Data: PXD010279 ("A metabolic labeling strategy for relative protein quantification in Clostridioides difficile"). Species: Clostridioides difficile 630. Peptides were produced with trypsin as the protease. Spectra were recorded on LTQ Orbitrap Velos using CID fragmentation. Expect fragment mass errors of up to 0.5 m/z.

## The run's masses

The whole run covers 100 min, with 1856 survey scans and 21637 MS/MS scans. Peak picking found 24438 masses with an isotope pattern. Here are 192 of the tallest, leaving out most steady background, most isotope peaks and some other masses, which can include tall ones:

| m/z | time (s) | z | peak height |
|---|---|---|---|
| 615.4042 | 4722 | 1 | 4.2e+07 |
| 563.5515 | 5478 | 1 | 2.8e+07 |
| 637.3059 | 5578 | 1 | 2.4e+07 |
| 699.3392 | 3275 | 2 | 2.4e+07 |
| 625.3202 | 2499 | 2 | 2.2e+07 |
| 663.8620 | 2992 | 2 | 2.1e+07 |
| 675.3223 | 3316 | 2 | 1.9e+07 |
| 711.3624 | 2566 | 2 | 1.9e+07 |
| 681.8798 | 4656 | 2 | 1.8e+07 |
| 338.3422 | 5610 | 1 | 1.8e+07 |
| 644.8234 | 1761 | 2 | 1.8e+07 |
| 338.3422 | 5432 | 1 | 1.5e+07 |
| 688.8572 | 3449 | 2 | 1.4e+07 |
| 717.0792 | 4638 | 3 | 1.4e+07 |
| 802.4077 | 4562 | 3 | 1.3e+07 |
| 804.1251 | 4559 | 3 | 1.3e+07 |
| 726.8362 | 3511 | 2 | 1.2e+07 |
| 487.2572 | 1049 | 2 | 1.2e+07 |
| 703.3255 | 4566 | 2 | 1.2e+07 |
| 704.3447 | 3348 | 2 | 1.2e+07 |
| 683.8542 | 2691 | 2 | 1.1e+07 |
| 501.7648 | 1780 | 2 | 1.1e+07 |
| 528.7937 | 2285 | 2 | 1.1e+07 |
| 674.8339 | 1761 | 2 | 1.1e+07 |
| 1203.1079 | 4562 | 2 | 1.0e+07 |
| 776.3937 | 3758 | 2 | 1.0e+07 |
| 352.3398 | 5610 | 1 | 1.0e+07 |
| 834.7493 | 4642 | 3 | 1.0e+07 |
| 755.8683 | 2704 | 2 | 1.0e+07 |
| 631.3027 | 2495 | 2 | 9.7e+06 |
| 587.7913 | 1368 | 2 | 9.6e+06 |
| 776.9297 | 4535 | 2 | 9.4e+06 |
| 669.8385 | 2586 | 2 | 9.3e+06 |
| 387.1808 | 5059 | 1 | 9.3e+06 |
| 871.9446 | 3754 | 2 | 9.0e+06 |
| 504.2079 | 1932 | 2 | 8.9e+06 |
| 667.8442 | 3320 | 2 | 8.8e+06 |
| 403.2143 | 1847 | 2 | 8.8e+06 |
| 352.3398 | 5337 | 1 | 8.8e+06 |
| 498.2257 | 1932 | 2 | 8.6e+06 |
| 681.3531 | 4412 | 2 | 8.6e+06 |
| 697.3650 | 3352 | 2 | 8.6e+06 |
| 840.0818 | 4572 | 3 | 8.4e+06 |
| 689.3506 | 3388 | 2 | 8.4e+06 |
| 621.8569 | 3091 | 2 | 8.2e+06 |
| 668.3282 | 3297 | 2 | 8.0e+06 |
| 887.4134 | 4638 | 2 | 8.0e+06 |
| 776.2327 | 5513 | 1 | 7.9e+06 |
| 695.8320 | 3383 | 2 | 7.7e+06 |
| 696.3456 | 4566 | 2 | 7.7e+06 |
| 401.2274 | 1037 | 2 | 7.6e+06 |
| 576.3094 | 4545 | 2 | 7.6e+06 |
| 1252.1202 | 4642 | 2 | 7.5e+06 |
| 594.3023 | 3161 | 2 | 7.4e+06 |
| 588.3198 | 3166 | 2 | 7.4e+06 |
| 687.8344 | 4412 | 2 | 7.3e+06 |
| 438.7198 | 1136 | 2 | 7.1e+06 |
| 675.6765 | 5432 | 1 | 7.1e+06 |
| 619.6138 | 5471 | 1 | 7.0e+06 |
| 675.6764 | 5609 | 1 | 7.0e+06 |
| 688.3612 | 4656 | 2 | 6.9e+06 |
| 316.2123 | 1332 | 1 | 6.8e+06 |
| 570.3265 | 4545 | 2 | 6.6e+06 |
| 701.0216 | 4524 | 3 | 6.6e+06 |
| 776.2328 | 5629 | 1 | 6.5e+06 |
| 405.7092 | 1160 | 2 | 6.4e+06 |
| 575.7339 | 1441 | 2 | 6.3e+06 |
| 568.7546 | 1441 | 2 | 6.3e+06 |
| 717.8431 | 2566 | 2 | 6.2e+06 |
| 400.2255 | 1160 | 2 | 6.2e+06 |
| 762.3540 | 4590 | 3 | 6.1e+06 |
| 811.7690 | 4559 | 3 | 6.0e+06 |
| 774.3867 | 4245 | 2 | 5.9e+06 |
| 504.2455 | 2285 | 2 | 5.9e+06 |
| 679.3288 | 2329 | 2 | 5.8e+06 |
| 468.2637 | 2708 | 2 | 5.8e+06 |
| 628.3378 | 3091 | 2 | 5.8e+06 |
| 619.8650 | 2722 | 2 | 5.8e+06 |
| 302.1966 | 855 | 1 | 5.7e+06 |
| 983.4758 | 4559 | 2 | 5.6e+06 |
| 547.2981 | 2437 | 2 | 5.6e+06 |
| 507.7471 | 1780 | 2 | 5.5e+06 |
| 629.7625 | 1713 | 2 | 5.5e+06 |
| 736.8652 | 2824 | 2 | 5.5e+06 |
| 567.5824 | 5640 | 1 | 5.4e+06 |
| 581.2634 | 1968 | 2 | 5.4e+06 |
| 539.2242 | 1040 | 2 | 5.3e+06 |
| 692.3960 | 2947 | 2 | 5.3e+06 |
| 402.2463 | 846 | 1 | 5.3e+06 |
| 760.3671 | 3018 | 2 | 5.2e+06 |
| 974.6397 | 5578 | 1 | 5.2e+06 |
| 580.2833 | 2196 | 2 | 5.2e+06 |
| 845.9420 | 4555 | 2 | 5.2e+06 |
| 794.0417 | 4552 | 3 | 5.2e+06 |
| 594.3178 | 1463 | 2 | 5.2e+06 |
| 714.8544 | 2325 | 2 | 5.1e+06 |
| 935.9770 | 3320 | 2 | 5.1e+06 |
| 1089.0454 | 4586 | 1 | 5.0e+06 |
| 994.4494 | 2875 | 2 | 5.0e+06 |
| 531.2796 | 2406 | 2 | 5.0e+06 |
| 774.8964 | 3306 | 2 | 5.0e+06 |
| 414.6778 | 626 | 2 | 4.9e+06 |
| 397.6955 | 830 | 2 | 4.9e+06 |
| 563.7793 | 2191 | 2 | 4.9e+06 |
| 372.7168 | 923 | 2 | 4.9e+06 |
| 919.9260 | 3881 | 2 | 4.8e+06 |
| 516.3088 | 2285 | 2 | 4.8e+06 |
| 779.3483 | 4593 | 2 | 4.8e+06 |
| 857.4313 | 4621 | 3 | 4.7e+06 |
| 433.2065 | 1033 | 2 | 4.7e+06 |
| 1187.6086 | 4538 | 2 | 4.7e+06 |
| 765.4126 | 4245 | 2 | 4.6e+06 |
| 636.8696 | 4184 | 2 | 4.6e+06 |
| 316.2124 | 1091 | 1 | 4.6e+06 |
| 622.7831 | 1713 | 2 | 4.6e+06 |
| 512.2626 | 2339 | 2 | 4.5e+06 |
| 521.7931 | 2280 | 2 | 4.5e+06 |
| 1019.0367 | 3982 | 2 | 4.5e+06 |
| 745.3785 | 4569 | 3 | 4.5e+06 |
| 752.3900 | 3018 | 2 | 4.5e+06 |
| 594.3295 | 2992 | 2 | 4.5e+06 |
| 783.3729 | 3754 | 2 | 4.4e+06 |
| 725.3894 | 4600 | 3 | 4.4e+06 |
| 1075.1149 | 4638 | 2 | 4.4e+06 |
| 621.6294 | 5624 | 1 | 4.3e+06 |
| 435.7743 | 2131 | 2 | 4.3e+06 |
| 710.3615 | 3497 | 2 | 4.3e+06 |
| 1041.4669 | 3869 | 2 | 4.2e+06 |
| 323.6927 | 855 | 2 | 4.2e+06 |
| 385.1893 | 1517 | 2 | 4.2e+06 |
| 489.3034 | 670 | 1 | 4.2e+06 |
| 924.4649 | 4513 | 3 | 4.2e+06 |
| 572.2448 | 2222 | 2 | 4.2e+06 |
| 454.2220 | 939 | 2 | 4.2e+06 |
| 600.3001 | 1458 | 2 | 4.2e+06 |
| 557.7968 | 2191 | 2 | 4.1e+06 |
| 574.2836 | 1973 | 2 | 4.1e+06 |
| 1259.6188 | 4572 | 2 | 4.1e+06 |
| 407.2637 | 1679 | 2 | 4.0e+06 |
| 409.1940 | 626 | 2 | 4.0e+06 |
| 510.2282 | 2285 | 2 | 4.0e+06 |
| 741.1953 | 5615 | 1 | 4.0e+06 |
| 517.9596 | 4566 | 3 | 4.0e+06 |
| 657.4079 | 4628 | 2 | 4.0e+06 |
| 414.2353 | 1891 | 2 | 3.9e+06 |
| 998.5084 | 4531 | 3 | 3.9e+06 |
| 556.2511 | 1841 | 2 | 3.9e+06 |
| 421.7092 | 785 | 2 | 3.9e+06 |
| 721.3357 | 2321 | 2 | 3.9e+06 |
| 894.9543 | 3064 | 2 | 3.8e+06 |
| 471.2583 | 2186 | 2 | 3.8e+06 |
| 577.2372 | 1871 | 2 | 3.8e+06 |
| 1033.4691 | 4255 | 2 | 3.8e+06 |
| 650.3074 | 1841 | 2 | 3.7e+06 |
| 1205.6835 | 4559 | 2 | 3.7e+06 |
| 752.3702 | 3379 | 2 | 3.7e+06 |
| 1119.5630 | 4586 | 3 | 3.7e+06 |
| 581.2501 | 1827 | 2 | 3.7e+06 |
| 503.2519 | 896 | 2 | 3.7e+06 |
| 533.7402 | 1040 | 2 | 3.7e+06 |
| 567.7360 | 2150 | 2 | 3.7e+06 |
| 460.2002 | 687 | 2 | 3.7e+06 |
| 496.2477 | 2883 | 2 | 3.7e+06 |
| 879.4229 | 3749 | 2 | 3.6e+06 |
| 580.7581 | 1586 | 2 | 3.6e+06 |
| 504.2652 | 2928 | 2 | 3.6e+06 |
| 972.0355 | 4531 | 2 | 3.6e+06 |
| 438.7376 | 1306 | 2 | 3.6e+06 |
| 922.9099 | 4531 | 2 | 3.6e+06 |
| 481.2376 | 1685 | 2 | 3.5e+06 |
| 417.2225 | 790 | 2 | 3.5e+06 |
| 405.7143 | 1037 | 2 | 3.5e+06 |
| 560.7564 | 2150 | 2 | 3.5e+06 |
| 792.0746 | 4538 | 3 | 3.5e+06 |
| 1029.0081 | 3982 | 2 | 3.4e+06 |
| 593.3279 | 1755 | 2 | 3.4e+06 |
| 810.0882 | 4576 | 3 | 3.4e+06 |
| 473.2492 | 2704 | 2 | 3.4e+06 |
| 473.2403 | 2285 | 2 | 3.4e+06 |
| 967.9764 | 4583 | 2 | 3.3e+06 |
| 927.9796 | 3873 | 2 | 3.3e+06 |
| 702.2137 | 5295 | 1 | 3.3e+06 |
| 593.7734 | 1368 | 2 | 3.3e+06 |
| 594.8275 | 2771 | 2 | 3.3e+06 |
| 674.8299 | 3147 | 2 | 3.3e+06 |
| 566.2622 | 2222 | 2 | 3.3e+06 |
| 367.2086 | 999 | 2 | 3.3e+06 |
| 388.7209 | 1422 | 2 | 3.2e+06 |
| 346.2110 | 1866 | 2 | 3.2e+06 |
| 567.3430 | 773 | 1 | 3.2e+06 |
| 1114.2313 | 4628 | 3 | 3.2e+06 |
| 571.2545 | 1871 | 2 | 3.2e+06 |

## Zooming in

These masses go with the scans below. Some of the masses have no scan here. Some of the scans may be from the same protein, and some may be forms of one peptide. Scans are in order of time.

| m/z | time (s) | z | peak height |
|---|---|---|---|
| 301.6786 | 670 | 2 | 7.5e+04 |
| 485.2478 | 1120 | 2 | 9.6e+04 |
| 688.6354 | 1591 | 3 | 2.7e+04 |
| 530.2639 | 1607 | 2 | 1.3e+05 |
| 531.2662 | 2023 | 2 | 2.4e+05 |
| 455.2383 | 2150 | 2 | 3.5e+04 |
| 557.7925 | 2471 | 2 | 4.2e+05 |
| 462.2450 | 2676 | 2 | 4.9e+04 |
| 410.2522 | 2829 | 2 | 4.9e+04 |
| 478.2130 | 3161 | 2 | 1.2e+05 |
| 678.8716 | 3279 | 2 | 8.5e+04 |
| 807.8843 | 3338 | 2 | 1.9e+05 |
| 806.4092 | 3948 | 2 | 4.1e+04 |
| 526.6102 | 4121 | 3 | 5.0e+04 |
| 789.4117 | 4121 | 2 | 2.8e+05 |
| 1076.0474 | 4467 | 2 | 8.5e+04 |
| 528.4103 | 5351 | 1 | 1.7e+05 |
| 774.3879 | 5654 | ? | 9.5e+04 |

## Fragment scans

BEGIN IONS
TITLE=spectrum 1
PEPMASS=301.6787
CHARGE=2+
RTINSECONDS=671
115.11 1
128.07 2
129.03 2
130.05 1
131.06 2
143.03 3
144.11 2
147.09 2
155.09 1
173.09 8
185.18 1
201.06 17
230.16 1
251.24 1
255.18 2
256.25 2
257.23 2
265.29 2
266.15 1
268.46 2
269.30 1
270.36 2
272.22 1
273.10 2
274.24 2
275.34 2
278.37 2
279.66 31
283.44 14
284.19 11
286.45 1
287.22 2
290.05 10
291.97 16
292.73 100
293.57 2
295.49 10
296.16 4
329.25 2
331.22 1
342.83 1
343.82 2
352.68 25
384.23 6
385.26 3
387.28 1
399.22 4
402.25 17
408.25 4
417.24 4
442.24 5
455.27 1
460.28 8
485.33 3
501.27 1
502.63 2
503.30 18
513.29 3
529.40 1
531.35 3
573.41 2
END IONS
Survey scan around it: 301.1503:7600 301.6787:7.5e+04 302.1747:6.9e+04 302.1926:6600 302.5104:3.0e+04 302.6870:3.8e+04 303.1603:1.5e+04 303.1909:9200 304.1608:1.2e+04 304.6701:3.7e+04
First choice: unassigned

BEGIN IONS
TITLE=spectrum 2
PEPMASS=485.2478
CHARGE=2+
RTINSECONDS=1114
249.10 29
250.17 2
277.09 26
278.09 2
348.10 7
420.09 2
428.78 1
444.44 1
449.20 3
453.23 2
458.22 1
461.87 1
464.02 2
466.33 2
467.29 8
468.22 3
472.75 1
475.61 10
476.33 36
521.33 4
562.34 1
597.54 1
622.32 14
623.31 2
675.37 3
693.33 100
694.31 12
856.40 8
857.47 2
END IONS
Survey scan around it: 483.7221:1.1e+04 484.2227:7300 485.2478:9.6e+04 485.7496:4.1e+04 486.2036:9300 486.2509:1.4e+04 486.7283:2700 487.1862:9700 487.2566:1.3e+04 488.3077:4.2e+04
First choice: IYATTDASK
Assignment confidence: high
Peak labels: 249.10 a2, 277.09 b2, 348.10 b3, 449.20 b4, 476.33 precursor-H2O++, 521.33 y5, 622.32 y6, 623.31 y6 isotope, 675.37 y7-H2O, 693.33 y7, 694.31 y7 isotope, 856.40 y8, 857.47 y8 isotope

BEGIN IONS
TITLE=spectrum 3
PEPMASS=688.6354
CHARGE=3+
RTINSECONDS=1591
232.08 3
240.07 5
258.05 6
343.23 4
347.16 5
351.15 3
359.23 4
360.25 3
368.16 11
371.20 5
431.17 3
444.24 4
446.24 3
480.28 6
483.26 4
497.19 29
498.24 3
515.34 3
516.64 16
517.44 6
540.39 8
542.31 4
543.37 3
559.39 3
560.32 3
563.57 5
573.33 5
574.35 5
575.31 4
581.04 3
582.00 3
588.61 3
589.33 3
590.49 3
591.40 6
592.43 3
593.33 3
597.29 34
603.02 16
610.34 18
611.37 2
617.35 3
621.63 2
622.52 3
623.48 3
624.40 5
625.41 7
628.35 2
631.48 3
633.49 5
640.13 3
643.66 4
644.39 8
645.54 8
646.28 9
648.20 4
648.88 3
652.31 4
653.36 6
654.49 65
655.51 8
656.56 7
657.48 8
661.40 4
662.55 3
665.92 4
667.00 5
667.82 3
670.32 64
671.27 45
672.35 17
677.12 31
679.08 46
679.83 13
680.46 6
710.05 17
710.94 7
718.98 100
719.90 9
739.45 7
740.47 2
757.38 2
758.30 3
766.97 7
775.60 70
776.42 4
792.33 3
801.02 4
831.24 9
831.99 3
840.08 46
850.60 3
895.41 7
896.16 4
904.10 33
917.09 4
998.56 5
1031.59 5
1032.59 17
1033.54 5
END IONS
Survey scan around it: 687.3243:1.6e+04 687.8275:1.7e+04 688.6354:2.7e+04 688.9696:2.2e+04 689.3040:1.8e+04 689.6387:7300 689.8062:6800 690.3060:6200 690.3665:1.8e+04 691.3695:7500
First choice: EQQELENNNDM(+15.99)KEVDGR
Assignment confidence: high
Peak labels: 232.08 y2, 258.05 b2, 347.16 y3, 368.16 b3-H2O, 446.24 y4, 497.19 b4-H2O, 515.34 b4, 540.39 y9++, 597.29 y10++, 603.02 y15+++, 610.34 b5-H2O, 611.37 b5-H2O isotope, 628.35 b5, 645.54 y11-H2O++ or y16+++, 654.49 y11++, 710.05 y12-H2O++, 718.98 y12++, 757.38 b6, 775.60 y13++, 840.08 y14++, 904.10 y15++

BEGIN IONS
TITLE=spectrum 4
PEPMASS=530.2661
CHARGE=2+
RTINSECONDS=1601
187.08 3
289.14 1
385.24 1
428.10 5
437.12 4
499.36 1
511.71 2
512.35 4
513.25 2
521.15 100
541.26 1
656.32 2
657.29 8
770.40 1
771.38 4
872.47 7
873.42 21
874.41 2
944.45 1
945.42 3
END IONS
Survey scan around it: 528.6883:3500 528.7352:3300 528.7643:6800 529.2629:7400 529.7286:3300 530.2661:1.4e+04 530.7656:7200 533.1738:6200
First choice: no reliable match

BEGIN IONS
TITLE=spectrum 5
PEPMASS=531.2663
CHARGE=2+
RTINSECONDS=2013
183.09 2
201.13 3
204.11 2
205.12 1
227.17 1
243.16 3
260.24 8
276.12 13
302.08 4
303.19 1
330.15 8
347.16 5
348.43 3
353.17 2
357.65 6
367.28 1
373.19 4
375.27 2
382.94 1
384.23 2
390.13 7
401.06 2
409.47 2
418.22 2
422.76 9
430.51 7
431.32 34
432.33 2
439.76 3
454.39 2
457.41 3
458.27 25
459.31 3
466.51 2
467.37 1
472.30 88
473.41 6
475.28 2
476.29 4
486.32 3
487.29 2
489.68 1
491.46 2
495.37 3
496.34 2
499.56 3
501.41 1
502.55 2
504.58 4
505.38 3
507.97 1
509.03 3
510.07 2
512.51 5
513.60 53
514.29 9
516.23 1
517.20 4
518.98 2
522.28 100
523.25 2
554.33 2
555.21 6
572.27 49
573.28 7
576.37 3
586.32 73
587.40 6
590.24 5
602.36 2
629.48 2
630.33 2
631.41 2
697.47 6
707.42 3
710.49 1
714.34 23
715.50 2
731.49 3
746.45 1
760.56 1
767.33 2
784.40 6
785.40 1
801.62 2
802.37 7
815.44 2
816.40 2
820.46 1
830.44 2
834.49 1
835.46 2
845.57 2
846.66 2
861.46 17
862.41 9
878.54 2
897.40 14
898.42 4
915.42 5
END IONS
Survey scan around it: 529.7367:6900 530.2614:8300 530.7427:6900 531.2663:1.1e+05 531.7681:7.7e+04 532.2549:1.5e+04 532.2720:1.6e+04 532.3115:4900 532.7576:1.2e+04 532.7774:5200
First choice: EAFQNPDLK
Assignment confidence: high
Peak labels: 201.13 b2, 243.16 y2-NH3, 260.24 y2, 330.15 b3-H2O, 375.27 y3, 431.32 y7++, 458.27 b4-H2O, 472.30 y4, 473.41 y4 isotope, 476.29 b4, 522.28 precursor-H2O++, 572.27 b5-H2O, 586.32 y5, 587.40 y5 isotope, 590.24 b5, 714.34 y6, 715.50 y6 isotope, 784.40 b7-H2O, 802.37 b7, 861.46 y7, 862.41 y7 isotope, 897.40 b8-H2O, 915.42 b8

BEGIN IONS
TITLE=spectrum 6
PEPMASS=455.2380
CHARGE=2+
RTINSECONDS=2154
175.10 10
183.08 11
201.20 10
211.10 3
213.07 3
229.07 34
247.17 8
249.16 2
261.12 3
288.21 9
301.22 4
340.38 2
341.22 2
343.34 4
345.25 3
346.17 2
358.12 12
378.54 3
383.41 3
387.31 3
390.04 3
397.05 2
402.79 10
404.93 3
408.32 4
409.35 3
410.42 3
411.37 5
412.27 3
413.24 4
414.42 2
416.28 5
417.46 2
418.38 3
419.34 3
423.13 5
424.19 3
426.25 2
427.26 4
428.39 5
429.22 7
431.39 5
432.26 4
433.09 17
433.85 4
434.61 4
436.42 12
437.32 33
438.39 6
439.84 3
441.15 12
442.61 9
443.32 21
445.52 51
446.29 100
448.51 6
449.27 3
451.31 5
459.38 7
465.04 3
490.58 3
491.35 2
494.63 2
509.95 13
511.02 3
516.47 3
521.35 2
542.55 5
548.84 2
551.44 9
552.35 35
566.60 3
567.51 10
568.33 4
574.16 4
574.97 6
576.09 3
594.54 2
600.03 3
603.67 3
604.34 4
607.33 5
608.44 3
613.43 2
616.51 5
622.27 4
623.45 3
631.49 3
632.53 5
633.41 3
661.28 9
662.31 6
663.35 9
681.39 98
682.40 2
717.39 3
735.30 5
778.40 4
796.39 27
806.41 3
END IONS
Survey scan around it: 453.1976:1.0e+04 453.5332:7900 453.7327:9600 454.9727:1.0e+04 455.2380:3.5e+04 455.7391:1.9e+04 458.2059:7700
First choice: LDETYIR
Assignment confidence: high
Peak labels: 175.10 y1, 201.20 a2, 211.10 b2-H2O, 229.07 b2, 288.21 y2, 358.12 b3, 441.15 b4-H2O, 446.29 precursor-H2O++, 451.31 y3, 552.35 y4, 622.27 b5, 663.35 y5-H2O, 681.39 y5, 682.40 y5 isotope, 717.39 b6-H2O, 735.30 b6, 778.40 y6-H2O, 796.39 y6

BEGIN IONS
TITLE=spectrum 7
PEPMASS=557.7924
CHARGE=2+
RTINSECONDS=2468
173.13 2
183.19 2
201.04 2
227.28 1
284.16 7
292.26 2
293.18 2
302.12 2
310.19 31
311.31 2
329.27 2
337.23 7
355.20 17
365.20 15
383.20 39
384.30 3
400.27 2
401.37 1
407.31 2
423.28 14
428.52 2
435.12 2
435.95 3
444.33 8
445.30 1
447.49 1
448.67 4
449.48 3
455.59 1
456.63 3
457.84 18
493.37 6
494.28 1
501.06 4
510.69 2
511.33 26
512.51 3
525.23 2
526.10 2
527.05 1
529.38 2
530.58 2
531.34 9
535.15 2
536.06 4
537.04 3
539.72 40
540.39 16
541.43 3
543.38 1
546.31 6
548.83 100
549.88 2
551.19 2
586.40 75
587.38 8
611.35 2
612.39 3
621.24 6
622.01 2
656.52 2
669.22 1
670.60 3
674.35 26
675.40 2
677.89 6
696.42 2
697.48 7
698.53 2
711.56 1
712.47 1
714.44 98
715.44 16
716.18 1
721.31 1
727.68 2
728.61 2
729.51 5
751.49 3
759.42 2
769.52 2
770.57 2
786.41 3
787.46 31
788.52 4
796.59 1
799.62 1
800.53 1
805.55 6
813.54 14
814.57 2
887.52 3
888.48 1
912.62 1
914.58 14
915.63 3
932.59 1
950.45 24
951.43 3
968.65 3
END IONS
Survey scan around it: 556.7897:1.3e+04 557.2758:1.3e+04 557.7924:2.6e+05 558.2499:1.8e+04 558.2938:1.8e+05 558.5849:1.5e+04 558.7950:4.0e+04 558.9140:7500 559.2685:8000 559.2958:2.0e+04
First choice: EATVQYLYK
Assignment confidence: high
Peak labels: 284.16 b3-H2O, 293.18 y2-NH3, 310.19 y2, 383.20 b4-H2O, 384.30 b4-H2O isotope, 423.28 y3, 457.84 y7++, 493.37 y8++, 511.33 b5-H2O, 512.51 b5-H2O isotope, 529.38 b5, 548.83 precursor-H2O++, 586.40 y4, 587.38 y4 isotope, 674.35 b6-H2O, 696.42 y5-H2O, 697.48 y5-NH3, 698.53 y5-NH3 isotope, 714.44 y5, 715.44 y5 isotope, 787.46 b7-H2O, 805.55 b7, 813.54 y6, 814.57 y6 isotope, 914.58 y7, 915.63 y7 isotope, 950.45 b8-H2O

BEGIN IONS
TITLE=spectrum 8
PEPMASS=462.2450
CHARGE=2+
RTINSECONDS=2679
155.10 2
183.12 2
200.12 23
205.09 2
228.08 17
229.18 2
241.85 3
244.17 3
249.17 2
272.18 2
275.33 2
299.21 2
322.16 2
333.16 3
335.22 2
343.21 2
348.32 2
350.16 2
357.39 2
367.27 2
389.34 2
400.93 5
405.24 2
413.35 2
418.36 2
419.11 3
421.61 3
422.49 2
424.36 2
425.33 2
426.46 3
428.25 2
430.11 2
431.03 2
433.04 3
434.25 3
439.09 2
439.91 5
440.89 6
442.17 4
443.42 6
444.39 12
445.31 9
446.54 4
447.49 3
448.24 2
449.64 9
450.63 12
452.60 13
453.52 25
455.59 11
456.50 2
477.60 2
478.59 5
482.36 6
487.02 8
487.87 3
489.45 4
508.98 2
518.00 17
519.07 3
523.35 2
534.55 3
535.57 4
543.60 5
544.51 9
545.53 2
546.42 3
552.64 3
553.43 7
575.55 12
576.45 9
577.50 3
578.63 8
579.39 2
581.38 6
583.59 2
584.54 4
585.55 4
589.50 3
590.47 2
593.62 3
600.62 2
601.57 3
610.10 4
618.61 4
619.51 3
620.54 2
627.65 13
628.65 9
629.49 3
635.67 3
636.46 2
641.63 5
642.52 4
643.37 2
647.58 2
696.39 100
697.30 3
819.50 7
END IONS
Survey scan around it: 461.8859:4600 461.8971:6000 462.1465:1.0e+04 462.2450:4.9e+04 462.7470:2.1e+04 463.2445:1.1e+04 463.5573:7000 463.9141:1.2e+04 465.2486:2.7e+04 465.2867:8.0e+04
First choice: NIDVFSTK
Assignment confidence: fairly high
Peak labels: 200.12 a2, 228.08 b2, 442.17 b4, 453.52 precursor-H2O++, 482.36 y4, 581.38 y5, 696.39 y6, 697.30 y6 isotope

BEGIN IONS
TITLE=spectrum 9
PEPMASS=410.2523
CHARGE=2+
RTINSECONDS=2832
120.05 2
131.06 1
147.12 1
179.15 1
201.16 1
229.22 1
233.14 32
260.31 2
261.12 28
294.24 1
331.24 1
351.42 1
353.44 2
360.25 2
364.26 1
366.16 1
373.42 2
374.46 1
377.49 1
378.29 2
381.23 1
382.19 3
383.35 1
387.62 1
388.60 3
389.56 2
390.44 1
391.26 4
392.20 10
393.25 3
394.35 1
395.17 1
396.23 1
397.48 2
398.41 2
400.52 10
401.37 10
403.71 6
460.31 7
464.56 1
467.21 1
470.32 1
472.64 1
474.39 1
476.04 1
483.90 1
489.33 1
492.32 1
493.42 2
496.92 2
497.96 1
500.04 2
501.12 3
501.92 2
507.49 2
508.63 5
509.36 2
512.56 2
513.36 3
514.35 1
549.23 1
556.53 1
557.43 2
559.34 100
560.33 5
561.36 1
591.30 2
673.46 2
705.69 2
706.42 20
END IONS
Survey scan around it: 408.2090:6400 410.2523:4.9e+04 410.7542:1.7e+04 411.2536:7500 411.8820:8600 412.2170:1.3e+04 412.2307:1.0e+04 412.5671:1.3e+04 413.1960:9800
First choice: IFVEALK
Assignment confidence: high
Peak labels: 120.05 immonium F, 233.14 a2, 260.31 y2, 261.12 b2, 360.25 b3, 401.37 precursor-H2O++, 460.31 y4, 559.34 y5, 560.33 b5, 561.36 b5 isotope, 706.42 y6

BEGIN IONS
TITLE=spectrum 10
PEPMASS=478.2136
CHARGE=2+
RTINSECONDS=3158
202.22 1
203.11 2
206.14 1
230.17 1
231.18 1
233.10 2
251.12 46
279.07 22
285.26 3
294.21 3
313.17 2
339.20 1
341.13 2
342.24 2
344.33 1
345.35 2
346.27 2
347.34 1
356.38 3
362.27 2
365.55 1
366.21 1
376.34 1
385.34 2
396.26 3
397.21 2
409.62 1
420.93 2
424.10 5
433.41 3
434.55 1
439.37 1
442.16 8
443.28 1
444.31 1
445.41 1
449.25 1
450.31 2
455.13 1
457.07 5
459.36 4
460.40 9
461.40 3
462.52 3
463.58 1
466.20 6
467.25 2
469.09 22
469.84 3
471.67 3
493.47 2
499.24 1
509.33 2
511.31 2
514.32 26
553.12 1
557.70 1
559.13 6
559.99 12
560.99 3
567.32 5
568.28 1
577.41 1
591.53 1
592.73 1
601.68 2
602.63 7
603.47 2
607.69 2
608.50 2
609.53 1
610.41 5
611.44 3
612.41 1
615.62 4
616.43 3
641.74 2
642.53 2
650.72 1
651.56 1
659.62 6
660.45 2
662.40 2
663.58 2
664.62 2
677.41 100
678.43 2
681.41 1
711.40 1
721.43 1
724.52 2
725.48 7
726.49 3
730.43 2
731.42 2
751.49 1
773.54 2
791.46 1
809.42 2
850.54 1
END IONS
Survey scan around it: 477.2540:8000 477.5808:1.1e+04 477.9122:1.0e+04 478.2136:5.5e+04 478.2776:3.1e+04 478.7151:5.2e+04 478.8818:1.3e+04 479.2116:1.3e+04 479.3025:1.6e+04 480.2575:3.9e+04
First choice: DYYGYFK
Assignment confidence: high
Peak labels: 251.12 a2, 279.07 b2, 294.21 y2, 424.10 b3-H2O, 442.16 b3, 443.28 b3 isotope, 469.09 precursor-H2O++, 514.32 y4, 662.40 b5, 677.41 y5, 678.43 y5 isotope

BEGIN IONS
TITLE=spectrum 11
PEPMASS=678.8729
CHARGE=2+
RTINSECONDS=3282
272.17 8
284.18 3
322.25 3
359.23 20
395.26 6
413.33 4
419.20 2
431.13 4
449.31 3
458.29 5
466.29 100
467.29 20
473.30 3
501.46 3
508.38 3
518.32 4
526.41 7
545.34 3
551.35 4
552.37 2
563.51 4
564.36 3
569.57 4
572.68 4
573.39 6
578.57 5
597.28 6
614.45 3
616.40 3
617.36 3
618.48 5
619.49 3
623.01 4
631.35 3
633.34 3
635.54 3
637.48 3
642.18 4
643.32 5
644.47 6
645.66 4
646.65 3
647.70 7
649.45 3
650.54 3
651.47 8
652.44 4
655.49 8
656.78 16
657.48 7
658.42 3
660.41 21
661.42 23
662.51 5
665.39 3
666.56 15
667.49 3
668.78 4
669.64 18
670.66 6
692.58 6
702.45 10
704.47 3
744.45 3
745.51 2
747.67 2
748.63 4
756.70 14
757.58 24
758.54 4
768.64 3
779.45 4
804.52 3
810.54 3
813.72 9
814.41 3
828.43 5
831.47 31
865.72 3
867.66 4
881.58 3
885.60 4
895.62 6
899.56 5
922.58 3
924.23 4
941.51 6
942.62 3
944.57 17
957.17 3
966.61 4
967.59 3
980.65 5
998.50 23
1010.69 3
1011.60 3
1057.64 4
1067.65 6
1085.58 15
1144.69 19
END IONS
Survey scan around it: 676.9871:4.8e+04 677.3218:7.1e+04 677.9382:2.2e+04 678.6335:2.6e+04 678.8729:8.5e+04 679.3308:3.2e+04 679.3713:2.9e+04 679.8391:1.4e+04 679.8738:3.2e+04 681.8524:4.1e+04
First choice: VISLIEEDVSPR
Assignment confidence: high
Peak labels: 359.23 y3, 395.26 b4-H2O, 413.33 b4, 458.29 y4, 508.38 b5-H2O, 526.41 b5, 573.39 y5, 637.48 b6-H2O, 655.49 b6, 702.45 y6, 814.41 y7-NH3, 831.47 y7, 881.58 b8-H2O, 899.56 b8, 944.57 y8, 980.65 b9-H2O, 998.50 b9, 1067.65 b10-H2O, 1085.58 b10, 1144.69 y10

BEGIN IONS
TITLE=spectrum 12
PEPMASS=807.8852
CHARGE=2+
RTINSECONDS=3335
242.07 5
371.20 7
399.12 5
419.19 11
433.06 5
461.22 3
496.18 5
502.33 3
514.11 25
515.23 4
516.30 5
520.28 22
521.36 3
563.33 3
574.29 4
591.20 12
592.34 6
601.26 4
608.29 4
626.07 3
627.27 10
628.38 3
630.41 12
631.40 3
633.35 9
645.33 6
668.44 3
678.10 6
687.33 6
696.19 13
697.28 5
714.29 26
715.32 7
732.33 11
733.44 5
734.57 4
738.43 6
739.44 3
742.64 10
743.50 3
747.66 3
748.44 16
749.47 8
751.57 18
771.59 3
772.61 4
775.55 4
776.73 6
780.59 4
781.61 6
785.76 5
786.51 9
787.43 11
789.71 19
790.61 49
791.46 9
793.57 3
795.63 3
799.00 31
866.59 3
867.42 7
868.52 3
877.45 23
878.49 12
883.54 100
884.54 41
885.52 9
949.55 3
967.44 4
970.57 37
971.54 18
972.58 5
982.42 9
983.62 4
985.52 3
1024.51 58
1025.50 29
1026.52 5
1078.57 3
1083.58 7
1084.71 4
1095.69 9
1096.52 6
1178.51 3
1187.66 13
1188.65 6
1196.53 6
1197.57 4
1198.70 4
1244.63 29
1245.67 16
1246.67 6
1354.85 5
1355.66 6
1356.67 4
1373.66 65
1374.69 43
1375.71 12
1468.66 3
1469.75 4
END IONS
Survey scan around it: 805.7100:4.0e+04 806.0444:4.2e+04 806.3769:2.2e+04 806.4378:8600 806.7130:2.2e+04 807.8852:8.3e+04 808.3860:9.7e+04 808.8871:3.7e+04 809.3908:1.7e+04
First choice: IQEGYFEDITGTNK
Assignment confidence: high
Peak labels: 371.20 b3, 419.19 y4, 502.33 y5-H2O, 520.28 y5, 521.36 y5 isotope, 563.33 a5, 574.29 b5-NH3, 591.20 b5, 633.35 y6, 687.33 y12++, 738.43 b6, 739.44 b6 isotope, 748.44 y7, 749.47 y7 isotope, 751.57 y13++, 799.00 precursor-H2O++, 867.42 b7, 868.52 b7 isotope, 877.45 y8, 878.49 y8 isotope, 982.42 b8, 983.62 b8 isotope, 1024.51 y9, 1025.50 y9 isotope, 1078.57 b9-NH3, 1178.51 b10-H2O, 1187.66 y10, 1188.65 y10 isotope, 1196.53 b10, 1197.57 b10 isotope, 1244.63 y11, 1245.67 y11 isotope, 1355.66 y12-H2O, 1373.66 y12, 1374.69 y12 isotope, 1468.66 b13

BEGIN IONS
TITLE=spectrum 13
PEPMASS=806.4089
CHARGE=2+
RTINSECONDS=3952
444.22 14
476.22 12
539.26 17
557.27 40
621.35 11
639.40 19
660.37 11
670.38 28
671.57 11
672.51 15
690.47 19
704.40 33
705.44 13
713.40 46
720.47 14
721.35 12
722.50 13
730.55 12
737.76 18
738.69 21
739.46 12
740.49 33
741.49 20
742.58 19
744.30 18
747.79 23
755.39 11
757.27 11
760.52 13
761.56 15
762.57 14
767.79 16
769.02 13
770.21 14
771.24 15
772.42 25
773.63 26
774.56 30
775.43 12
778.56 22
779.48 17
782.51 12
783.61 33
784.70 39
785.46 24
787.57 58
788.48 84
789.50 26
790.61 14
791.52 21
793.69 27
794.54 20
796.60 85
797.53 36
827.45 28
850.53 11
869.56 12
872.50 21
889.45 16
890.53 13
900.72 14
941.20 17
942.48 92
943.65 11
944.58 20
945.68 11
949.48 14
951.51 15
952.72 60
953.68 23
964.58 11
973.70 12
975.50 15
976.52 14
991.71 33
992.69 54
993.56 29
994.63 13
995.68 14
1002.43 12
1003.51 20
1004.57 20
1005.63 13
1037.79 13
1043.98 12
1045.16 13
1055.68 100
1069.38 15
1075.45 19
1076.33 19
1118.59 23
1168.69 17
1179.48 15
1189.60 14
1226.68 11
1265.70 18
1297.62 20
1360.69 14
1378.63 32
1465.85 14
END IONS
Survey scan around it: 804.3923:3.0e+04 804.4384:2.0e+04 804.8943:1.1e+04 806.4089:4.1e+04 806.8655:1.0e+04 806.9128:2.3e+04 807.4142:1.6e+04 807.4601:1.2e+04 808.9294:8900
First choice: SVQEIIDSTYEISK
Assignment confidence: high
Peak labels: 444.22 b4, 476.22 y4, 539.26 b5-H2O, 557.27 b5, 621.35 y5-H2O, 639.40 y5, 670.38 b6, 671.57 b6 isotope, 713.40 y12++, 740.49 y6, 741.49 y6 isotope, 827.45 y7, 872.50 b8, 942.48 y8, 943.65 y8 isotope, 1055.68 y9, 1118.59 b10-H2O, 1168.69 y10, 1265.70 b11, 1297.62 y11, 1360.69 b12-H2O, 1378.63 b12

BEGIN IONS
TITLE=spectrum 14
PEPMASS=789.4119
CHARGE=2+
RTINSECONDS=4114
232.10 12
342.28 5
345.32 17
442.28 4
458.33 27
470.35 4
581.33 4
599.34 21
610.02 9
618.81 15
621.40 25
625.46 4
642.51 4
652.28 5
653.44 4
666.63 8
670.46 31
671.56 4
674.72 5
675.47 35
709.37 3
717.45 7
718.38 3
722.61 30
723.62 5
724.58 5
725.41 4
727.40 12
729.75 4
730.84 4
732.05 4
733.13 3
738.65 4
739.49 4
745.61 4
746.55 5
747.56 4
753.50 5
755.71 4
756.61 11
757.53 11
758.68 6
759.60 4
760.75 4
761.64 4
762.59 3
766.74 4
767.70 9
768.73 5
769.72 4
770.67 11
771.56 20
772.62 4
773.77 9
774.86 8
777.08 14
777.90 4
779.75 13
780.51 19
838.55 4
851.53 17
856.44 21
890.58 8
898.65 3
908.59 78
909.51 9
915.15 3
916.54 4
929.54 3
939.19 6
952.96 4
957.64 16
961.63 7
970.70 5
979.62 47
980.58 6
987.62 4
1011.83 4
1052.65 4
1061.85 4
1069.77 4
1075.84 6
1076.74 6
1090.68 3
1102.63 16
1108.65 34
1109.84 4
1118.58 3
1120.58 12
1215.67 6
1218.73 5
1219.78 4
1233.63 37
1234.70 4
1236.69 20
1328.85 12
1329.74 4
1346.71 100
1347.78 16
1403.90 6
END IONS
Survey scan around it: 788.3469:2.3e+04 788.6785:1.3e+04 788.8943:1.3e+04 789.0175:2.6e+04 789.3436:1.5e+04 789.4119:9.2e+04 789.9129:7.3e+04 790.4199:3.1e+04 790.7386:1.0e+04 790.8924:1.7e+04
First choice: DIIQEAGETYLIGR
Assignment confidence: high
Peak labels: 232.10 y2, 342.28 b3, 345.32 y3, 442.28 a4, 458.33 y4, 470.35 b4, 581.33 b5-H2O, 599.34 b5, 610.02 y11-H2O++, 618.81 y11++, 621.40 y5, 642.51 a6, 666.63 y12-H2O++, 670.46 b6, 671.56 b6 isotope, 675.47 y12++, 709.37 b7-H2O, 722.61 y6, 723.62 y6 isotope, 727.40 b7, 780.51 precursor-H2O++, 838.55 b8-H2O, 851.53 y7, 856.44 b8, 890.58 y8-H2O, 908.59 y8, 909.51 y8 isotope, 929.54 a9, 957.64 b9, 961.63 y9-H2O, 979.62 y9, 980.58 y9 isotope, 1090.68 y10-H2O, 1102.63 b10-H2O, 1108.65 y10, 1109.84 y10 isotope, 1120.58 b10, 1215.67 b11-H2O, 1218.73 y11-H2O, 1219.78 y11-H2O isotope, 1233.63 b11, 1234.70 b11 isotope, 1236.69 y11, 1346.71 b12, 1347.78 b12 isotope, 1403.90 b13

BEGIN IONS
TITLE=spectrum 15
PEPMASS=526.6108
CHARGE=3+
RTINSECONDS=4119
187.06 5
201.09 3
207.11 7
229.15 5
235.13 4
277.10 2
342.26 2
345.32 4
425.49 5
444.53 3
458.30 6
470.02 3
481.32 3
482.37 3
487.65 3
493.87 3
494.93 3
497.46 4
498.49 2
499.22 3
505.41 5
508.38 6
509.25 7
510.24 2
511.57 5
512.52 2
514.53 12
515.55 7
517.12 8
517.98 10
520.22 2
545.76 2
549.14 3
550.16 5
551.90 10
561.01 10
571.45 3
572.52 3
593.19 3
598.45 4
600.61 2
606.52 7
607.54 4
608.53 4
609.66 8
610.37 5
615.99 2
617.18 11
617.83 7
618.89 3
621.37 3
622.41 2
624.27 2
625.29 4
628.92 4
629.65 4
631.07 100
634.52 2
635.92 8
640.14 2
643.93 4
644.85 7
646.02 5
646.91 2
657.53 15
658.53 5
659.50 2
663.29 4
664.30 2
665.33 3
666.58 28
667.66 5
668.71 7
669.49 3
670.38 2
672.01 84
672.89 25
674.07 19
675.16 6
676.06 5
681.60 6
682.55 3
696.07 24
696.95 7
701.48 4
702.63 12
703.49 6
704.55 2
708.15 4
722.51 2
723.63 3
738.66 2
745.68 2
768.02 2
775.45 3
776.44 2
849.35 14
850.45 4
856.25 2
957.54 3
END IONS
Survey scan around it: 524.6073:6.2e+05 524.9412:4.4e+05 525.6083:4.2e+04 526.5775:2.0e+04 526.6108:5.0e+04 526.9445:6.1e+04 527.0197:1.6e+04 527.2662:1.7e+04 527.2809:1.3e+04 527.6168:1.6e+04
Same neutral mass as scan 14, in a different charge state and at about the same time. Shared peaks include scan 14's b3, b9, y3, y4, y5 and y6.
First choice: DIIQEAGETYLIGR
Assignment confidence: fairly high
Peak labels: 229.15 b2, 342.26 b3, 345.32 y3, 458.30 y4, 551.90 b10-H2O++, 561.01 b10++, 617.18 b11++, 621.37 y5, 666.58 y12-H2O++, 702.63 b13++, 722.51 y6, 957.54 b9

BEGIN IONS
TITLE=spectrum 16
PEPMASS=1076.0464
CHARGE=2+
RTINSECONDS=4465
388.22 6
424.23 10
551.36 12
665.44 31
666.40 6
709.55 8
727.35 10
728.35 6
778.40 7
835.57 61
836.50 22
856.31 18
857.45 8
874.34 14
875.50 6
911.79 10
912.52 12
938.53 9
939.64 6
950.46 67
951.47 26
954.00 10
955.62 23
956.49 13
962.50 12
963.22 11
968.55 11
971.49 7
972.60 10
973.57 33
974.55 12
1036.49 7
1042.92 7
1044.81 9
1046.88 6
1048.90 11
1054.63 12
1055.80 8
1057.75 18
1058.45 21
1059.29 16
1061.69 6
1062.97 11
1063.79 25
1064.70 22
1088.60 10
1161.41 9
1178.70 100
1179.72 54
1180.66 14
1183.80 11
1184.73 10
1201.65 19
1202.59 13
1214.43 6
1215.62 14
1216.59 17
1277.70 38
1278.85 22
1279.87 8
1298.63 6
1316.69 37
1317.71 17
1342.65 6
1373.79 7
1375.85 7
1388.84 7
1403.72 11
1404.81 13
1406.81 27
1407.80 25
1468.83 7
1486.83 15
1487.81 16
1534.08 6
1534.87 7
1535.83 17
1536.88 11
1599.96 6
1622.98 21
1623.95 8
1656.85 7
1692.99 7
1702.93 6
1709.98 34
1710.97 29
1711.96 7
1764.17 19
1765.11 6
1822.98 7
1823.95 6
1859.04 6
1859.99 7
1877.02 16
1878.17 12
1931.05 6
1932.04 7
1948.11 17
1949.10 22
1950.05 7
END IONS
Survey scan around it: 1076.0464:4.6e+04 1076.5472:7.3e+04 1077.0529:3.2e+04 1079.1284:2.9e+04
First choice: NITISSEEVDLDGLNYLAGK
Assignment confidence: high
Peak labels: 388.22 y4, 551.36 y5, 665.44 y6, 666.40 y6 isotope, 778.40 y7, 835.57 y8, 836.50 y8 isotope, 950.46 y9, 951.47 y9 isotope, 955.62 b9-H2O, 962.50 y18++, 973.57 b9, 974.55 b9 isotope, 1063.79 y10, 1088.60 b10, 1178.70 y11, 1179.72 y11 isotope, 1201.65 b11, 1202.59 b11 isotope, 1277.70 y12, 1278.85 y12 isotope, 1298.63 b12-H2O, 1316.69 b12, 1317.71 b12 isotope, 1373.79 b13, 1388.84 y13-H2O, 1406.81 y13, 1407.80 y13 isotope, 1468.83 b14-H2O, 1486.83 b14, 1487.81 b14 isotope, 1535.83 y14, 1536.88 y14 isotope, 1622.98 y15, 1623.95 y15 isotope, 1692.99 y16-NH3, 1709.98 y16, 1710.97 y16 isotope, 1822.98 y17, 1823.95 y17 isotope, 1859.04 b17-H2O, 1859.99 b17-NH3, 1877.02 b17, 1878.17 b17 isotope, 1931.05 b18-NH3, 1932.04 b18-NH3 isotope, 1948.11 b18, 1949.10 b18 isotope

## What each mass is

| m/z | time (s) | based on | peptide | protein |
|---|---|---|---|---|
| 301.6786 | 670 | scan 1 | no label | - |
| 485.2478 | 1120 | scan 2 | IYATTDASK | pgi |
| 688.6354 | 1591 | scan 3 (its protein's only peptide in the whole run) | EQQELENNNDM(+15.99)KEVDGR | dnaG (rests on one peptide) |
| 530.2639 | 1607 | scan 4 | no label | - |
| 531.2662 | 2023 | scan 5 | EAFQNPDLK | pgi |
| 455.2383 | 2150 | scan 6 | LDETYIR | mutS |
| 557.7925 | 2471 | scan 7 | EATVQYLYK | secA2 |
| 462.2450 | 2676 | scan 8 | NIDVFSTK | Uncharacterized protein (Q18AN7) |
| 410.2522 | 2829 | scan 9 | IFVEALK | Uncharacterized protein (Q18AN7) |
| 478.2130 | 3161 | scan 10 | DYYGYFK | secA2 |
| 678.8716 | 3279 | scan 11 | VISLIEEDVSPR | Uncharacterized protein (Q18AN7) |
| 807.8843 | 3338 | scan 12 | IQEGYFEDITGTNK | Uncharacterized protein (Q18AN7) |
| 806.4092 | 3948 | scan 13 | SVQEIIDSTYEISK | secA2 |
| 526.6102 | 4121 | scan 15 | DIIQEAGETYLIGR | secA2 |
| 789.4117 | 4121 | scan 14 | DIIQEAGETYLIGR | secA2 |
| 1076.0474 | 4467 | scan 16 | NITISSEEVDLDGLNYLAGK | pgi |
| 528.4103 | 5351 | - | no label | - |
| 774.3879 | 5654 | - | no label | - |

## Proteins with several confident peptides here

- Scans 2, 5 and 16: 3 peptides of Glucose-6-phosphate isomerase (pgi, Q180C9). These scans cover residues 175-183, 238-246 and 337-356 of its 449 residues.
- Scans 7, 10, 13, 14 and 15: 4 peptides of Protein translocase subunit SecA 2 (secA2, Q183M9). These scans cover residues 639-652, 655-661, 682-695 and 771-779 of its 781 residues.
- Scans 8, 9, 11 and 12: 4 peptides of Uncharacterized protein (CD630_10370, Q18AN7). These scans cover residues 115-128, 319-330, 355-362 and 497-503 of its 637 residues.